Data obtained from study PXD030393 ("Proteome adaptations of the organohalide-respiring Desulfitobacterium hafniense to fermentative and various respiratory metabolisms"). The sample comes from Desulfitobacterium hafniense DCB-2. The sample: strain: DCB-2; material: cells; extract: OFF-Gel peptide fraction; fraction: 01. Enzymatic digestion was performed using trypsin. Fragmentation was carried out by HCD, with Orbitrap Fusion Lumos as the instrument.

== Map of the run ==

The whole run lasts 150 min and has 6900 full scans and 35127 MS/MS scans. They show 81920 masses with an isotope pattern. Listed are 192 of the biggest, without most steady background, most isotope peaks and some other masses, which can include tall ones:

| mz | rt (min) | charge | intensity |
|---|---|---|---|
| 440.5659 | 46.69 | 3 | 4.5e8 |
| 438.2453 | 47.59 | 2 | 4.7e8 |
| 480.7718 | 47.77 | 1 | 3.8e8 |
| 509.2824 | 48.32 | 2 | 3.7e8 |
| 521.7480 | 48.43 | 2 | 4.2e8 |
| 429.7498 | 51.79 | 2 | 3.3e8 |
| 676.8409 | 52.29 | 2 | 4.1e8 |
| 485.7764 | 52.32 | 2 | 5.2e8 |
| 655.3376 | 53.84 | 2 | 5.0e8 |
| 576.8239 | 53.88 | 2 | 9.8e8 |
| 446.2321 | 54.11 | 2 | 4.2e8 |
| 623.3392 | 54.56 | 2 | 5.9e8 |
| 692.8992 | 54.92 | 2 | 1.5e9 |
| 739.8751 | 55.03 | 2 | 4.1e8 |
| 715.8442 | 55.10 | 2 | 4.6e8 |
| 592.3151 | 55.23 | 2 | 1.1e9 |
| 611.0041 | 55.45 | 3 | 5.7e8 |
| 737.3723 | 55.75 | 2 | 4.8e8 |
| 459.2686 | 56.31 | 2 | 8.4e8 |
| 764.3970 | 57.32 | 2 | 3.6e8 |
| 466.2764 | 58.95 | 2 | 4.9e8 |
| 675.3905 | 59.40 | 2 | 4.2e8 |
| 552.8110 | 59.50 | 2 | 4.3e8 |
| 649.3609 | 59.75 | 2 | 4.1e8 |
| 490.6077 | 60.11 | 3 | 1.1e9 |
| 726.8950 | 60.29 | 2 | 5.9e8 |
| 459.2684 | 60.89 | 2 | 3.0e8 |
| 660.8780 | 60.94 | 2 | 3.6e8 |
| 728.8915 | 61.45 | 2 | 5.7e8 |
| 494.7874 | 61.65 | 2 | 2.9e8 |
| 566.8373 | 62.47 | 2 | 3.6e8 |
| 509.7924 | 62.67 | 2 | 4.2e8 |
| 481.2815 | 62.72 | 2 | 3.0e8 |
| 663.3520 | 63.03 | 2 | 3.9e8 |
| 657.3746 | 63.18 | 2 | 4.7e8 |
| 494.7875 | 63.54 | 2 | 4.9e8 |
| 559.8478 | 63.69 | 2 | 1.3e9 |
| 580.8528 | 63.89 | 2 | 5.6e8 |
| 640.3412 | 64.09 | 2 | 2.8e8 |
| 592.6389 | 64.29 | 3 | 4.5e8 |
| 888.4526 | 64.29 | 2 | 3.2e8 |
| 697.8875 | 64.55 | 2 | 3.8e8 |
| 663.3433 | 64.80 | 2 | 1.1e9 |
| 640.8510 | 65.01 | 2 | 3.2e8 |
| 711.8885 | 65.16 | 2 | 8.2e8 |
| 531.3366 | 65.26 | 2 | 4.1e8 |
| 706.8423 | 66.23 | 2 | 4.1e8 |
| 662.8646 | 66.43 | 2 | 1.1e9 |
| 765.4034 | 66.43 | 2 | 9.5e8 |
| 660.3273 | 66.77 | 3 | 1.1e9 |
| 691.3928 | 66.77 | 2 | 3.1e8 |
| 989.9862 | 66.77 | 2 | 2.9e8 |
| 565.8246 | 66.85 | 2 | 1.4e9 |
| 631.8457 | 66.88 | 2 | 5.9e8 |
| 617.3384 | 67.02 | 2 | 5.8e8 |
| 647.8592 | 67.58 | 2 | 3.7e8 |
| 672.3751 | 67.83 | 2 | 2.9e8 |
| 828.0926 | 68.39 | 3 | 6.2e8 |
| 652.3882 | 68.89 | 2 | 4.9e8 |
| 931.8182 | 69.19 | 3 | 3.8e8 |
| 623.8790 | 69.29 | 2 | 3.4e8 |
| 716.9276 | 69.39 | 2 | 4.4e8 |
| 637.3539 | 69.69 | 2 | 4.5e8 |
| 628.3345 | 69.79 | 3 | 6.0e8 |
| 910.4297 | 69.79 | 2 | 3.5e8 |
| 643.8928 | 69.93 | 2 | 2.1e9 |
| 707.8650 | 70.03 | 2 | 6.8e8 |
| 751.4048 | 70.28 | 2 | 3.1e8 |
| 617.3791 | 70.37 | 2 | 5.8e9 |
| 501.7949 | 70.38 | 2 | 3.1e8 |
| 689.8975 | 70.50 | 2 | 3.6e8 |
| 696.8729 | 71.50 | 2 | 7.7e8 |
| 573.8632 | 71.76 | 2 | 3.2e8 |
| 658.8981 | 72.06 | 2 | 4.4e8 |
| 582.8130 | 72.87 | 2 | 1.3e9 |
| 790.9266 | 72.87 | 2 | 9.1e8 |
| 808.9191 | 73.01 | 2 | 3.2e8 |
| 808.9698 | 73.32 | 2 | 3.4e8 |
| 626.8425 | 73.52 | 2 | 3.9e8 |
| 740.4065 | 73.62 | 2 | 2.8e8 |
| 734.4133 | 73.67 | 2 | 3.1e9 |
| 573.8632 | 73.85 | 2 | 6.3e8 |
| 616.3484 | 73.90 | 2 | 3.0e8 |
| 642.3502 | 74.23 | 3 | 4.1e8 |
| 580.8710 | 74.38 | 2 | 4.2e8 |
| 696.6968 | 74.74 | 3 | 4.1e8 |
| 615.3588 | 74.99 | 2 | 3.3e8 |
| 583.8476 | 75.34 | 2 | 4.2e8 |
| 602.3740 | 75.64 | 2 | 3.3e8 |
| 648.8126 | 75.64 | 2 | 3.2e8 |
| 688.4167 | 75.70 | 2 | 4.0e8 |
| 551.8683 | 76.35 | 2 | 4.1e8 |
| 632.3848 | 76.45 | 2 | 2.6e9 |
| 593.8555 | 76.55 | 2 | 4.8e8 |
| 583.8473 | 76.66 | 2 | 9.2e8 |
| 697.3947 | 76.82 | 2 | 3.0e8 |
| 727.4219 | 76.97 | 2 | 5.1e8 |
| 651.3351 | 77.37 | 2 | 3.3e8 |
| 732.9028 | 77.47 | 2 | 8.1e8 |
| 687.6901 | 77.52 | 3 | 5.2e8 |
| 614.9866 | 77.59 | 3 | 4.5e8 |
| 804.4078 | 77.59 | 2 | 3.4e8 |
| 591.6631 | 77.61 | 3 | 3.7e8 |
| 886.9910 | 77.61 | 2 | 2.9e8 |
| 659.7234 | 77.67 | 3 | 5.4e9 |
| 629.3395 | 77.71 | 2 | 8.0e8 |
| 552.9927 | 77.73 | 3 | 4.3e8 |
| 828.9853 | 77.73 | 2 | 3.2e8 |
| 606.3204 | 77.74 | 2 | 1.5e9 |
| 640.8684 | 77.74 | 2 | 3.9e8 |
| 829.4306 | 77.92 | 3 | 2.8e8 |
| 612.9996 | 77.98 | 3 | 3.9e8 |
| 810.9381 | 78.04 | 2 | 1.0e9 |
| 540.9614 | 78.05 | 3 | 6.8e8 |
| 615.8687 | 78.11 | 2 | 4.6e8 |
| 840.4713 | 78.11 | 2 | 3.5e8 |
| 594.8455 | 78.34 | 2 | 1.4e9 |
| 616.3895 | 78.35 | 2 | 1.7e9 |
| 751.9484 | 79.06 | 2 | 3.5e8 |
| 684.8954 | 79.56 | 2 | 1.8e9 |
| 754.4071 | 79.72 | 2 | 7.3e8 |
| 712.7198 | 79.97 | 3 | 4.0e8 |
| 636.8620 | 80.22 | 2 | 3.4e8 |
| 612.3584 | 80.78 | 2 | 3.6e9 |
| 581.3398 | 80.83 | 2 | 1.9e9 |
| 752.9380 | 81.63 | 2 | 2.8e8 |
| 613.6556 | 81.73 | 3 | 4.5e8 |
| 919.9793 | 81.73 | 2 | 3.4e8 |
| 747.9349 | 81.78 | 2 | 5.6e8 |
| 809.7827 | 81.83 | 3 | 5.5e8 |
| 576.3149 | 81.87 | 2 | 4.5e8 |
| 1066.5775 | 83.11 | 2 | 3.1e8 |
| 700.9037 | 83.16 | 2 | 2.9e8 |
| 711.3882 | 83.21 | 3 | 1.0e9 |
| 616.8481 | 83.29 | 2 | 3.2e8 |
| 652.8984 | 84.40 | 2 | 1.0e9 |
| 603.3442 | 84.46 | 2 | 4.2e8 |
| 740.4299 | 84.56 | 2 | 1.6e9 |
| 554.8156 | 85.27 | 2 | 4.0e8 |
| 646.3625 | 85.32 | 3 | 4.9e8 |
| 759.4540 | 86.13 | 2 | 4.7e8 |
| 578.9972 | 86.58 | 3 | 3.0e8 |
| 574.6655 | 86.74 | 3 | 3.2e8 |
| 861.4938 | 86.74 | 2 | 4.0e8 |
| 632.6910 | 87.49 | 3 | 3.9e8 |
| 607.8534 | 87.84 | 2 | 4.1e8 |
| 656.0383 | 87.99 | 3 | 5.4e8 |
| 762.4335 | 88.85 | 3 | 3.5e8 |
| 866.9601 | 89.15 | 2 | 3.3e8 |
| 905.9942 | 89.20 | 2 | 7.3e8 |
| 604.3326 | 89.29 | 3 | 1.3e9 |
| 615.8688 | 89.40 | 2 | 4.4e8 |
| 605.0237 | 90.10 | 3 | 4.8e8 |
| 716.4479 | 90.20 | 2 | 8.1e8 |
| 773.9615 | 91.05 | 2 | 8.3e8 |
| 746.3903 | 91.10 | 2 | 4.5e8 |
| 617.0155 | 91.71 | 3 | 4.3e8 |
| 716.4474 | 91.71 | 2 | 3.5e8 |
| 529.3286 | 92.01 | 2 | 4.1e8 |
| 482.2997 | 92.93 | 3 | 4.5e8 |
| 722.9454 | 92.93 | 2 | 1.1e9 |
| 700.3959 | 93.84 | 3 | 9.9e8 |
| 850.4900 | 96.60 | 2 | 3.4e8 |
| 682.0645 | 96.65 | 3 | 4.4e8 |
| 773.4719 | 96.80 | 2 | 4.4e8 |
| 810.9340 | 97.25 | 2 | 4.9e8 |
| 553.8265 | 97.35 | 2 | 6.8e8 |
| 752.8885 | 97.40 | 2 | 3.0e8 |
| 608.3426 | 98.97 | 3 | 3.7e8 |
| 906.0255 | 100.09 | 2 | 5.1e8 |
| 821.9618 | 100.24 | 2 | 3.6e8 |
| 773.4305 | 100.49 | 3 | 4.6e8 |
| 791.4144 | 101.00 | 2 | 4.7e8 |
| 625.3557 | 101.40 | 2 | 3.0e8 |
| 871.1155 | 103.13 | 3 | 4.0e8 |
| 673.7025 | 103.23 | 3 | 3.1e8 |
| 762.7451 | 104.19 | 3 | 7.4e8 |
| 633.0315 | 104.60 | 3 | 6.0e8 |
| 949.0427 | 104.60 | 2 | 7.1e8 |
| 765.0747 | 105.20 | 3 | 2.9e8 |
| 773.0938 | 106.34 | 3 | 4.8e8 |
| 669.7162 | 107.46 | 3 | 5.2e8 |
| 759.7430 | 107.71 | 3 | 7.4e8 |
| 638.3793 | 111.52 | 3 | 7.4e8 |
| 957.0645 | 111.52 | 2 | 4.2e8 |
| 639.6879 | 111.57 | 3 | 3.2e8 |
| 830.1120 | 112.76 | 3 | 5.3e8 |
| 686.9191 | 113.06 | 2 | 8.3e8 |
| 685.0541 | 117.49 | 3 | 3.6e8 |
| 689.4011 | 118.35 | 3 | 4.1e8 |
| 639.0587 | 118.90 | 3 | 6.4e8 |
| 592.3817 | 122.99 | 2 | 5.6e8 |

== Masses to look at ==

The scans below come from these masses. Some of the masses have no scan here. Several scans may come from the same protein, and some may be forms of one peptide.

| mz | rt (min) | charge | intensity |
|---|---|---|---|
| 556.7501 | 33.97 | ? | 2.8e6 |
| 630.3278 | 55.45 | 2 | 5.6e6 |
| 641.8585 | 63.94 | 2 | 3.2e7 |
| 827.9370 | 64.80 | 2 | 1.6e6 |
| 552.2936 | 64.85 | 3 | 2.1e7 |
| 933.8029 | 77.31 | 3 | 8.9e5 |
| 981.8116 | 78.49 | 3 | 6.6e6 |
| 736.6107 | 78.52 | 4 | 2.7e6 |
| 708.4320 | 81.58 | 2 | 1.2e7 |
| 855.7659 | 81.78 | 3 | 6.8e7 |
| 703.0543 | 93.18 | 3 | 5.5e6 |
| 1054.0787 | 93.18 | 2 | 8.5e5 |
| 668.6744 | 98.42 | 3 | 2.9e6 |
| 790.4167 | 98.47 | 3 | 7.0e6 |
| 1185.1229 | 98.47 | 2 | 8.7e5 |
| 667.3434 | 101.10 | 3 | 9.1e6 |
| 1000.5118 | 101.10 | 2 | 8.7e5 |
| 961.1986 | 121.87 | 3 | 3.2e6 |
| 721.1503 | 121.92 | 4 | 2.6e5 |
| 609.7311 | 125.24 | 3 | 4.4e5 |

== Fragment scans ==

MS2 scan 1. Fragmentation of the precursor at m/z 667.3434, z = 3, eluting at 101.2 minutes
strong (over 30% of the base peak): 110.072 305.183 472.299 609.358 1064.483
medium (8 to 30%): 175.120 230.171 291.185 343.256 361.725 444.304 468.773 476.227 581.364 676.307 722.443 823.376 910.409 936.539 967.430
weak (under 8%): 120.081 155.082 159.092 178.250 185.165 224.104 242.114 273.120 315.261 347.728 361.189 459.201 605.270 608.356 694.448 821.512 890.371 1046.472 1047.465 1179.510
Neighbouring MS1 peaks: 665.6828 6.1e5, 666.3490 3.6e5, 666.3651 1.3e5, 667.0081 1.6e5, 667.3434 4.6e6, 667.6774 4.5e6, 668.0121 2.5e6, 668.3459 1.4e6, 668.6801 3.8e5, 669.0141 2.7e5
Assignment: (tmt)-LEHLVDPGSFAEWDR
P(correct): 0.99
Peak annotations: 110.072 imm(H); 120.081 imm(F); 155.082 internal PG; 159.092 imm(W); 175.120 y1; 224.104 internal PGS-18; 230.171 whole tag; 242.114 internal PGS; 273.120 y2-17; 305.183 b3(2+); 315.261 a1; 343.256 b1; 361.725 b4(2+); 444.304 a2; 459.201 y3-17; 468.773 b6(2+); 472.299 b2; 476.227 y3; 581.364 a3; 605.270 y4; 609.358 b3; 676.307 y5; 694.448 a4; 722.443 b4; 821.512 b5; 823.376 y6; 910.409 y7; 936.539 b6; 967.430 y8; 1046.472 y9-18; 1047.465 y9-17; 1064.483 y9; 1179.510 y10

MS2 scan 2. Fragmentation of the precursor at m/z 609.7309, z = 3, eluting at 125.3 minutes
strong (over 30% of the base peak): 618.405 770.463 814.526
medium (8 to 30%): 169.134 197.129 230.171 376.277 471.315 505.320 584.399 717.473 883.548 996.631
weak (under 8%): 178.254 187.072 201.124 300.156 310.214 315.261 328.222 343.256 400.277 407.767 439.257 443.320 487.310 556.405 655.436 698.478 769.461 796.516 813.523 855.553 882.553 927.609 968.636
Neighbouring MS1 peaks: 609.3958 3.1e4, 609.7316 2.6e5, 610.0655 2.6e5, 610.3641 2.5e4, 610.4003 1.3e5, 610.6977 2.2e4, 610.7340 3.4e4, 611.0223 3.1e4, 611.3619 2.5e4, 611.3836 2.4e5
Assignment: no reliable match

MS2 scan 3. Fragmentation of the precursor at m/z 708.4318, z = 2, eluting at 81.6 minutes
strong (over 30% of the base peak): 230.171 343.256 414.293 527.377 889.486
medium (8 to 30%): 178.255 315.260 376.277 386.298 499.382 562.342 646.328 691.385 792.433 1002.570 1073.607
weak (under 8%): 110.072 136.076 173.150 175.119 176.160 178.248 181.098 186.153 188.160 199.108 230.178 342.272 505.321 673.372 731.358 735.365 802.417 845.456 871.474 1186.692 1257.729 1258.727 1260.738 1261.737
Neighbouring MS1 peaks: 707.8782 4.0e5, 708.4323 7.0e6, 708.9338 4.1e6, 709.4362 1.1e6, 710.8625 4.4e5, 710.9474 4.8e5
Assignment: (tmt)-IAIPTEGEK(tmt)
P(correct): 0.99
Peak annotations: 181.098 internal PT-18; 199.108 internal PT; 230.171 whole tag; 315.260 a1; 343.256 b1; 376.277 y1; 386.298 a2; 414.293 b2; 499.382 a3; 505.321 y2; 527.377 b3; 562.342 y3; 673.372 y4-18; 691.385 y4; 792.433 y5; 871.474 y6-18; 889.486 y6; 1002.570 y7; 1073.607 y8

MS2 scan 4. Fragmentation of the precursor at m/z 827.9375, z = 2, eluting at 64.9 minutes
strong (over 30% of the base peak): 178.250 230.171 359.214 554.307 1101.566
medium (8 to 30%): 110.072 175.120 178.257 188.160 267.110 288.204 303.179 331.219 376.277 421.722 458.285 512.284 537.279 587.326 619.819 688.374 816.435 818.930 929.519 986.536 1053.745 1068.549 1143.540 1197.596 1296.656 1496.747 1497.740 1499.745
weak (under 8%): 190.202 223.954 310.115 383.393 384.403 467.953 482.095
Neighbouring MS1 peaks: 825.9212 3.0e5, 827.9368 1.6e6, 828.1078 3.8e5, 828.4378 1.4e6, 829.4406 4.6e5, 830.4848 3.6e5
Assignment: (tmt)-EVETQLGDHELR
P(correct): 0.99
Peak annotations: 110.072 imm(H); 175.120 y1; 230.171 whole tag; 267.110 internal HE; 288.204 y2; 310.115 internal GDH; 331.219 a1; 359.214 b1; 458.285 b2; 537.279 y4-17; 554.307 y4; 587.326 b3; 619.819 b9(2+); 688.374 b4; 816.435 b5; 818.930 precursor-18(2+); 929.519 b6; 986.536 b7; 1068.549 y9; 1101.566 b8; 1197.596 y10; 1296.656 y11

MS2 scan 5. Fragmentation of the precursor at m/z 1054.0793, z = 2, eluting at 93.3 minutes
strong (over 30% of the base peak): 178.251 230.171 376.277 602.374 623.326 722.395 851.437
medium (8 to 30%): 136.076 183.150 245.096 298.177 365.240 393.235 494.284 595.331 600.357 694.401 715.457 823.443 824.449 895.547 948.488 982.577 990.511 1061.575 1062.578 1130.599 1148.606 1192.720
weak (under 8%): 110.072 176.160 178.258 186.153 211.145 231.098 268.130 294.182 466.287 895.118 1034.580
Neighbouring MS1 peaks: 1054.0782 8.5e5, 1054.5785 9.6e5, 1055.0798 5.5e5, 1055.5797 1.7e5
Assignment: (tmt)-YTEVEPLSPM(ox)LPEK(tmt)
P(correct): 0.99
Peak annotations: 136.076 imm(Y); 183.150 internal PL-28; 211.145 internal PL; 230.171 whole tag; 231.098 internal TE; 245.096 internal PM(ox); 298.177 internal PLS; 365.240 a1; 376.277 y1; 393.235 b1; 466.287 a2; 494.284 b2; 595.331 a3; 602.374 y3; 623.326 b3; 694.401 a4; 715.457 y4; 722.395 b4; 823.443 a5; 851.437 b5; 895.547 y6-64; 948.488 b6; 982.577 y7-64; 1061.575 b7; 1130.599 b8-18; 1148.606 b8; 1192.720 y9-64

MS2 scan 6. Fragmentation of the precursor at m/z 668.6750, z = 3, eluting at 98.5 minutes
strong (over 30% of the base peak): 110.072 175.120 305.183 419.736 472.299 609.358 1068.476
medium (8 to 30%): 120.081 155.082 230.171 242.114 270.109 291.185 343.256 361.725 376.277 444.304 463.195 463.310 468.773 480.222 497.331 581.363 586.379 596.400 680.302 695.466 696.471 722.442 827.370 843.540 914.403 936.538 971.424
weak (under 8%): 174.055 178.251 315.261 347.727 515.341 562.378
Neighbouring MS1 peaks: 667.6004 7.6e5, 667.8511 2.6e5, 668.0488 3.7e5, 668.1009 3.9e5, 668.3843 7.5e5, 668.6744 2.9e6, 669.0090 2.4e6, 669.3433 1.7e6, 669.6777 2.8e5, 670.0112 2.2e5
Relative to scan 1, this peptide measures about 3.99 Da heavier. The peaks in common include that scan's b2, b3, b3(2+), b4, b4(2+), b6, b6(2+) and y1. Shifted by that mass: that scan's y3 to 480.222, y5 to 680.302, y6 to 827.370, y7 to 914.403, y8 to 971.424.
Assignment: (tmt)-LEHLVDPGSFAEW(kyn)DR
P(correct): 0.90
Peak annotations: 110.072 imm(H); 120.081 imm(F); 155.082 internal PG; 175.120 y1; 230.171 whole tag; 242.114 internal PGS; 270.109 internal DPG; 305.183 b3(2+); 315.261 a1; 343.256 b1; 361.725 b4(2+); 444.304 a2; 463.195 y3-17; 468.773 b6(2+); 472.299 b2; 480.222 y3; 581.363 a3; 609.358 b3; 680.302 y5; 722.442 b4; 827.370 y6; 914.403 y7; 936.538 b6; 971.424 y8; 1068.476 y9

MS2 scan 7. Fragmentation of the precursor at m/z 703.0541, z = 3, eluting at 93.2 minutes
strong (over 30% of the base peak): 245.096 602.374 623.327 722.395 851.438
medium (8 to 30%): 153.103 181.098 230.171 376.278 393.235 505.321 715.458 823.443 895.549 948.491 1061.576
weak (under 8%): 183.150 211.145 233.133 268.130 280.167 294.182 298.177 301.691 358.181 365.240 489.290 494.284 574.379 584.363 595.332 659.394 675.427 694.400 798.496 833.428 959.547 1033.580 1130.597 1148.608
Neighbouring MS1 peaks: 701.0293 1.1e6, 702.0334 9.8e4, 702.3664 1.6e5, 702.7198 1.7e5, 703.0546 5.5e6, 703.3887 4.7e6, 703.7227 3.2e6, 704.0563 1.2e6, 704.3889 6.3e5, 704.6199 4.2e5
Same neutral mass as scan 5, in a different charge state and at about the same time. Shared peaks include scan 5's b4, b5, b6, b7, b8, y1, y3 and y4.
Assignment: (tmt)-YTEVEPLSPM(ox)LPEK(tmt)
P(correct): 0.99
Peak annotations: 183.150 internal PL-28; 211.145 internal PL; 230.171 whole tag; 245.096 internal PM(ox); 280.167 internal PLS-18; 298.177 internal PLS; 301.691 y3(2+); 358.181 internal PM(ox)L; 365.240 a1; 376.278 y1; 393.235 b1; 494.284 b2; 505.321 y2; 584.363 y3-18; 595.332 a3; 602.374 y3; 623.327 b3; 694.400 a4; 715.458 y4; 722.395 b4; 798.496 y5-64; 823.443 a5; 833.428 b5-18; 851.438 b5; 895.549 y6-64; 948.491 b6; 959.547 y6; 1033.580 a7; 1061.576 b7; 1130.597 b8-18; 1148.608 b8

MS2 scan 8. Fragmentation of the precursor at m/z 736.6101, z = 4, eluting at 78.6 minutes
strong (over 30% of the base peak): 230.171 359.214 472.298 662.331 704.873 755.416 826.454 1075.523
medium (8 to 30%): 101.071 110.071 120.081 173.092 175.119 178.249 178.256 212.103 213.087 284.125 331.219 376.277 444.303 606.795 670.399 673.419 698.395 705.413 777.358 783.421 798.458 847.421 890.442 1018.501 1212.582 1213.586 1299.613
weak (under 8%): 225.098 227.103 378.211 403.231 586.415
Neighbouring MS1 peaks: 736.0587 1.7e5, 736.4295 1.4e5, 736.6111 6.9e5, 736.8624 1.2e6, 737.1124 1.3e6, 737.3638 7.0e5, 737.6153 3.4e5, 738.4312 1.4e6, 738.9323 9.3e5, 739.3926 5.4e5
Assignment: (tmt)-ELPEGAQTAEFNQSHGQIDC(cam)VVER
P(correct): 0.99
Peak annotations: 101.071 imm(Q); 110.071 imm(H); 120.081 imm(F); 173.092 internal TA; 175.119 y1; 225.098 internal SH; 227.103 internal PE; 230.171 whole tag; 284.125 internal PEG; 331.219 a1; 359.214 b1; 403.231 y3; 444.303 a2; 472.298 b2; 606.795 y10(2+); 662.331 y5; 670.399 a4; 698.395 b4; 755.416 b5; 777.358 y6; 798.458 a6; 826.454 b6; 890.442 y7; 1018.501 y8; 1075.523 y9; 1212.582 y10; 1213.586 y10 M+1; 1299.613 y11

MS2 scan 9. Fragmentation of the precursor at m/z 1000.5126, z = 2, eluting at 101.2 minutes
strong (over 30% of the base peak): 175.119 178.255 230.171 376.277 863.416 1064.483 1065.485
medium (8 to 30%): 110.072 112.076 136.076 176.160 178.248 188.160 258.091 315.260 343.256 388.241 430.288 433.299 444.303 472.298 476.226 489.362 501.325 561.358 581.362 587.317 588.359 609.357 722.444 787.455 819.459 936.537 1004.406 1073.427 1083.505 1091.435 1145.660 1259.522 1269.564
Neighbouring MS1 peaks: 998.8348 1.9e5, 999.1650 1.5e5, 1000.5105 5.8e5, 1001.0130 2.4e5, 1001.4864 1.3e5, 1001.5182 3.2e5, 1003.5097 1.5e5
The same neutral mass as scan 1, in a different charge state and at about the same time. The peaks in common include scan 1's b1, b2, b3, b4, b6, y1, y3 and y9.
Assignment: (tmt)-LEHLVDPGSFAEWDR
P(correct): 0.99
Peak annotations: 110.072 imm(H); 175.119 y1; 230.171 whole tag; 315.260 a1; 343.256 b1; 444.303 a2; 472.298 b2; 476.226 y3; 581.362 a3; 609.357 b3; 722.444 b4; 936.537 b6; 1064.483 y9

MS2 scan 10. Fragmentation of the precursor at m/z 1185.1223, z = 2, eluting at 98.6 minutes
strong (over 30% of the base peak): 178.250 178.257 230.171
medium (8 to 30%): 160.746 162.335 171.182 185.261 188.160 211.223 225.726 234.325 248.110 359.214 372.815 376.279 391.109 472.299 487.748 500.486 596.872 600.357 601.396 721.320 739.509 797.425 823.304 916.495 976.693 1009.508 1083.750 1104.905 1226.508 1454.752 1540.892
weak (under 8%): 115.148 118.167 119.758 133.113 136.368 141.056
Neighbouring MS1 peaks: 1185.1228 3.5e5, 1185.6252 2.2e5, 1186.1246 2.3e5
Assignment: (tmt)-ELQTTNPLSFPDYEEK(tmt)
P(correct): 0.90
Peak annotations: 230.171 whole tag; 359.214 b1; 376.279 y1; 472.299 b2; 600.357 b3; 797.425 y4; 916.495 b6; 1009.508 y6

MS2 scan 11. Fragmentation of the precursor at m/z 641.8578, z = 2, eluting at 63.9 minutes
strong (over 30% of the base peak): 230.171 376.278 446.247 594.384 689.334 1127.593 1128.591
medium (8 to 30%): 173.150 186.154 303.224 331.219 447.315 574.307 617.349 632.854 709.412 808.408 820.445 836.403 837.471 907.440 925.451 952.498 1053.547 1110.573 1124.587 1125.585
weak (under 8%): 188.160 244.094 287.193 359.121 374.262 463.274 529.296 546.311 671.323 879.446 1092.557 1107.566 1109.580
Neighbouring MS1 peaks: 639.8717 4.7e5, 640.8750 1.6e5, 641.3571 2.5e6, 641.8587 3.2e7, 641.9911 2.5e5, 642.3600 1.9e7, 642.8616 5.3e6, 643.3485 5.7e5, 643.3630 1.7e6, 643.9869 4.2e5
Assignment: (tmt)-TDQDFAK(tmt)
P(correct): 0.99
Peak annotations: 230.171 whole tag; 244.094 internal DQ; 303.224 a1; 331.219 b1; 359.121 internal DQD; 376.278 y1; 446.247 b2; 447.315 y2; 546.311 a3; 574.307 b3; 594.384 y3; 632.854 precursor-18(2+); 671.323 b4-18; 689.334 b4; 709.412 y4; 808.408 a5; 820.445 y5-17; 836.403 b5; 837.471 y5; 879.446 a6; 907.440 b6; 952.498 y6

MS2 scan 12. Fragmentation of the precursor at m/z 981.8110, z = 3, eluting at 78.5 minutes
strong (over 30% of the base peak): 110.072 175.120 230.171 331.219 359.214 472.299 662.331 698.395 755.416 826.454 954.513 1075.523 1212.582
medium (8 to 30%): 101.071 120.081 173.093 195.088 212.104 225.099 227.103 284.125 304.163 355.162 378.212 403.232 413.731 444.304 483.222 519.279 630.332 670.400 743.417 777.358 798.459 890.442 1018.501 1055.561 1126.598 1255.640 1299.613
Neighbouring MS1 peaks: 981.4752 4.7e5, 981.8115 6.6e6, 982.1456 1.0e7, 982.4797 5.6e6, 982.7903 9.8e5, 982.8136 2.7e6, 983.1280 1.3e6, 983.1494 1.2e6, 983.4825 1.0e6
Same neutral mass as scan 8, in a different charge state and at about the same time. The peaks in common include scan 8's y3, y5, y6, y7, y8, y9, y10 and y11.
Assignment: (tmt)-ELPEGAQTAEFNQSHGQIDC(cam)VVER
P(correct): 0.99
Peak annotations: 101.071 imm(Q); 110.072 imm(H); 120.081 imm(F); 173.093 internal TA; 175.120 y1; 195.088 internal HG; 225.099 internal SH; 227.103 internal PE; 230.171 whole tag; 284.125 internal PEG; 304.163 y2; 331.219 a1; 355.162 internal PEGA; 359.214 b1; 403.232 y3; 444.304 a2; 472.299 b2; 483.222 internal PEGAQ; 662.331 y5; 670.400 a4; 698.395 b4; 755.416 b5; 777.358 y6; 798.459 a6; 826.454 b6; 890.442 y7; 954.513 b7; 1018.501 y8; 1055.561 b8; 1075.523 y9; 1126.598 b9; 1212.582 y10; 1255.640 b10; 1299.613 y11

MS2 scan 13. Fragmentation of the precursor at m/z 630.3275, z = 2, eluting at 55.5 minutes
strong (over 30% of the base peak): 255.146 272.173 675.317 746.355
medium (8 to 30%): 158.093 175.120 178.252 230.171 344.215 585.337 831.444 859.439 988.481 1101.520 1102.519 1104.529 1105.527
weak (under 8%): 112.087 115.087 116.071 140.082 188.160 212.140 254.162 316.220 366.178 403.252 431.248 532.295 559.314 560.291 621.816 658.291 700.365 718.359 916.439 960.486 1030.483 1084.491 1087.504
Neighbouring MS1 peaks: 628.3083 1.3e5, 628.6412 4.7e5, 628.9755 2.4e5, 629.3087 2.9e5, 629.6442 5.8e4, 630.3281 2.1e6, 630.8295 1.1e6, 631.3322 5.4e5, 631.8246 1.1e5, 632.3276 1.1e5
Assignment: (tmt)-NSEDALEPR
P(correct): 0.99
Peak annotations: 112.087 imm(R-17); 158.093 y1-17; 175.120 y1; 230.171 whole tag; 254.162 y2-18; 255.146 y2-17; 272.173 y2; 316.220 a1; 344.215 b1; 403.252 a2; 431.248 b2; 532.295 a3; 560.291 b3; 585.337 y5; 621.816 precursor-17(2+); 658.291 b4-17; 675.317 b4; 700.365 y6; 718.359 a5; 746.355 b5; 831.444 a6; 859.439 b6; 916.439 y8; 960.486 a7; 988.481 b7

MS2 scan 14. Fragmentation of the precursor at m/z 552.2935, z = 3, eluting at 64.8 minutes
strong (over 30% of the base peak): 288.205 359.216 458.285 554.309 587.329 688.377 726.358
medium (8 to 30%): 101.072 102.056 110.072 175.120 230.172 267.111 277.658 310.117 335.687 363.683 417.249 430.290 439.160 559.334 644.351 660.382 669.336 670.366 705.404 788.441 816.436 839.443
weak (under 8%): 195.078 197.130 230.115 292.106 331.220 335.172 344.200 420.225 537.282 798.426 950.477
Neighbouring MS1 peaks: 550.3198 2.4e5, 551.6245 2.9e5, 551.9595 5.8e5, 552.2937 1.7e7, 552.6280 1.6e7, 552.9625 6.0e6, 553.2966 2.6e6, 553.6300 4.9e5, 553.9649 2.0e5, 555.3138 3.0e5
Same neutral mass as scan 4, at another charge and at about the same time. The peaks in common include scan 4's b1, b2, b3, b4, b5, y1, y2 and y4.
Assignment: (tmt)-EVETQLGDHELR
P(correct): 0.99
Peak annotations: 101.072 imm(Q); 102.056 imm(E); 110.072 imm(H); 175.120 y1; 230.115 internal TQ; 230.172 whole tag; 267.111 internal HE; 277.658 y4(2+); 288.205 y2; 310.117 internal GDH; 331.220 a1; 335.172 y5(2+); 359.216 b1; 363.683 y6(2+); 417.249 y3; 420.225 y7(2+); 430.290 a2; 439.160 internal GDHE; 458.285 b2; 537.282 y4-17; 554.309 y4; 559.334 a3; 587.329 b3; 660.382 a4; 669.336 y5; 670.366 b4-18; 688.377 b4; 726.358 y6; 788.441 a5; 798.426 b5-18; 816.436 b5; 839.443 y7; 950.477 y8-17

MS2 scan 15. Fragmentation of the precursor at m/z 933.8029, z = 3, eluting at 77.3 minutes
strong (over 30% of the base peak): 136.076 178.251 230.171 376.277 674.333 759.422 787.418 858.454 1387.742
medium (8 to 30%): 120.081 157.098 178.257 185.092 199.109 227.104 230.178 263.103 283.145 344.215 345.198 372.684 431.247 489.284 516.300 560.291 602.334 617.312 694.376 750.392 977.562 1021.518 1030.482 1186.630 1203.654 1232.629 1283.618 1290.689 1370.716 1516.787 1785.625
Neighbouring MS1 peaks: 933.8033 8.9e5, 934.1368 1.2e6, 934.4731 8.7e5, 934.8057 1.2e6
Assignment: (tmt)-NSEGGLAYFDEPSPEQESTRK(tmt)
P(correct): 0.99
Peak annotations: 120.081 imm(F); 136.076 imm(Y); 157.098 internal PS-28; 185.092 internal PS; 199.109 internal EP-28; 227.104 internal EP; 230.171 whole tag; 263.103 internal FD; 344.215 b1; 376.277 y1; 431.247 b2; 489.284 y6(2+); 560.291 b3; 602.334 y8(2+); 617.312 b4; 674.333 b5; 694.376 y10(2+); 759.422 a6; 787.418 b6; 858.454 b7; 977.562 y6; 1021.518 b8; 1186.630 y8-17; 1203.654 y8; 1283.618 b10; 1290.689 y9; 1370.716 y10-17; 1387.742 y10; 1516.787 y11

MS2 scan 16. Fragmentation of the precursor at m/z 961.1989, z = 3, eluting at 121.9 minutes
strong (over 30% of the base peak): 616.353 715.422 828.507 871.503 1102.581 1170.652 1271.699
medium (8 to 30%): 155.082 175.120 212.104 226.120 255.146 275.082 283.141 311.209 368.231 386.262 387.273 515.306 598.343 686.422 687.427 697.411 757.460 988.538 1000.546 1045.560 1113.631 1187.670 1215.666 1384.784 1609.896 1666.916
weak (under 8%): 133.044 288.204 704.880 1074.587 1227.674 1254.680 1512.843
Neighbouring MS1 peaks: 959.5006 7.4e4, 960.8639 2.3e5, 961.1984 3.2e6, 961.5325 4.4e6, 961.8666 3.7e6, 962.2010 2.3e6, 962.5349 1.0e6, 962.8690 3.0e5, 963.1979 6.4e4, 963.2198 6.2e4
Assignment: (tmt)-GVETVIC(cam)GGIGPGAITGLENAGIEVLR
P(correct): 0.99
Peak annotations: 133.044 imm(C(cam)); 155.082 internal GP; 175.120 y1; 212.104 internal GPG; 226.120 internal PGA; 275.082 internal C(cam)GG; 283.141 internal GPGA; 288.204 y2; 386.262 b2; 387.273 y3; 515.306 b3; 598.343 b4-18; 616.353 b4; 686.422 y6; 687.427 a5; 697.411 b5-18; 715.422 b5; 757.460 y7; 828.507 b6; 871.503 y8; 988.538 b7; 1000.546 y9; 1045.560 b8; 1074.587 a9; 1102.581 b9; 1113.631 y10; 1170.652 y11; 1187.670 a10; 1215.666 b10; 1254.680 b11-18; 1271.699 y12; 1384.784 y13; 1512.843 y15; 1609.896 y16; 1666.916 y17

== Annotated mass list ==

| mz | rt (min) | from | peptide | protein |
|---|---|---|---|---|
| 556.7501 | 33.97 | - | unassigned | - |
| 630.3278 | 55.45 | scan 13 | (tmt)-NSEDALEPR | Carbamoyltransferase (B8FQW6) |
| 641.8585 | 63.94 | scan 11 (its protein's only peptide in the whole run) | (tmt)-TDQDFAK(tmt) | Nif11 domain-containing protein (B8FZ94) (rests on one peptide) |
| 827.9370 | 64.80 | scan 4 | (tmt)-EVETQLGDHELR | Uncharacterized protein (B8FW31) |
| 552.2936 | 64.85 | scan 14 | (tmt)-EVETQLGDHELR | Uncharacterized protein (B8FW31) |
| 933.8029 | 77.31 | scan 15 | (tmt)-NSEGGLAYFDEPSPEQESTRK(tmt) | accD |
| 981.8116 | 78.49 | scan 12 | (tmt)-ELPEGAQTAEFNQSHGQIDC(cam)VVER | accD |
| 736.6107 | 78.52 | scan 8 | (tmt)-ELPEGAQTAEFNQSHGQIDC(cam)VVER | accD |
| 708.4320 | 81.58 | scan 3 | (tmt)-IAIPTEGEK(tmt) | Dinitrogenase iron-molybdenum cofactor biosynthesis protein (B8FWH1) |
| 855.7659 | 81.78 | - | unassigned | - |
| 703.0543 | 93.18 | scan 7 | (tmt)-YTEVEPLSPM(ox)LPEK(tmt) | Uncharacterized protein (B8FW31) |
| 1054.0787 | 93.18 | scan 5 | (tmt)-YTEVEPLSPM(ox)LPEK(tmt) | Uncharacterized protein (B8FW31) |
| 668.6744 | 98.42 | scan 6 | (tmt)-LEHLVDPGSFAEW(kyn)DR | accD |
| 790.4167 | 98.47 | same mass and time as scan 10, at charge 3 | (tmt)-ELQTTNPLSFPDYEEK(tmt) | accD |
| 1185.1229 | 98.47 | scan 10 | (tmt)-ELQTTNPLSFPDYEEK(tmt) | accD |
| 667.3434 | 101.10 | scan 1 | (tmt)-LEHLVDPGSFAEWDR | accD |
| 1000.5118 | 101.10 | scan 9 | (tmt)-LEHLVDPGSFAEWDR | accD |
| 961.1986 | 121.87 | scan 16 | (tmt)-GVETVIC(cam)GGIGPGAITGLENAGIEVLR | Dinitrogenase iron-molybdenum cofactor biosynthesis protein (B8FWH1) |
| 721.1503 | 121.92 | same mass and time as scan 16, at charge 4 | (tmt)-GVETVIC(cam)GGIGPGAITGLENAGIEVLR | Dinitrogenase iron-molybdenum cofactor biosynthesis protein (B8FWH1) |
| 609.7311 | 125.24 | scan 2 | unassigned | - |

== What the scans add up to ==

- Scans 1, 6, 8, 9, 10, 12 and 15: 4 peptides of Acetyl-coenzyme A carboxylase carboxyl transferase subunit beta (accD, B8FTK7). These scans cover residues 22-42, 86-116 and 262-285 of its 304 residues.
- Scans 3 and 16: 2 peptides of Dinitrogenase iron-molybdenum cofactor biosynthesis protein (Dhaf_2758, B8FWH1). These scans cover residues 5-13 and 60-86 of its 132 residues.
- Scans 4, 5, 7 and 14: 2 peptides of Uncharacterized protein (Dhaf_0753, B8FW31). These scans cover residues 56-67 and 148-161 of its 204 residues.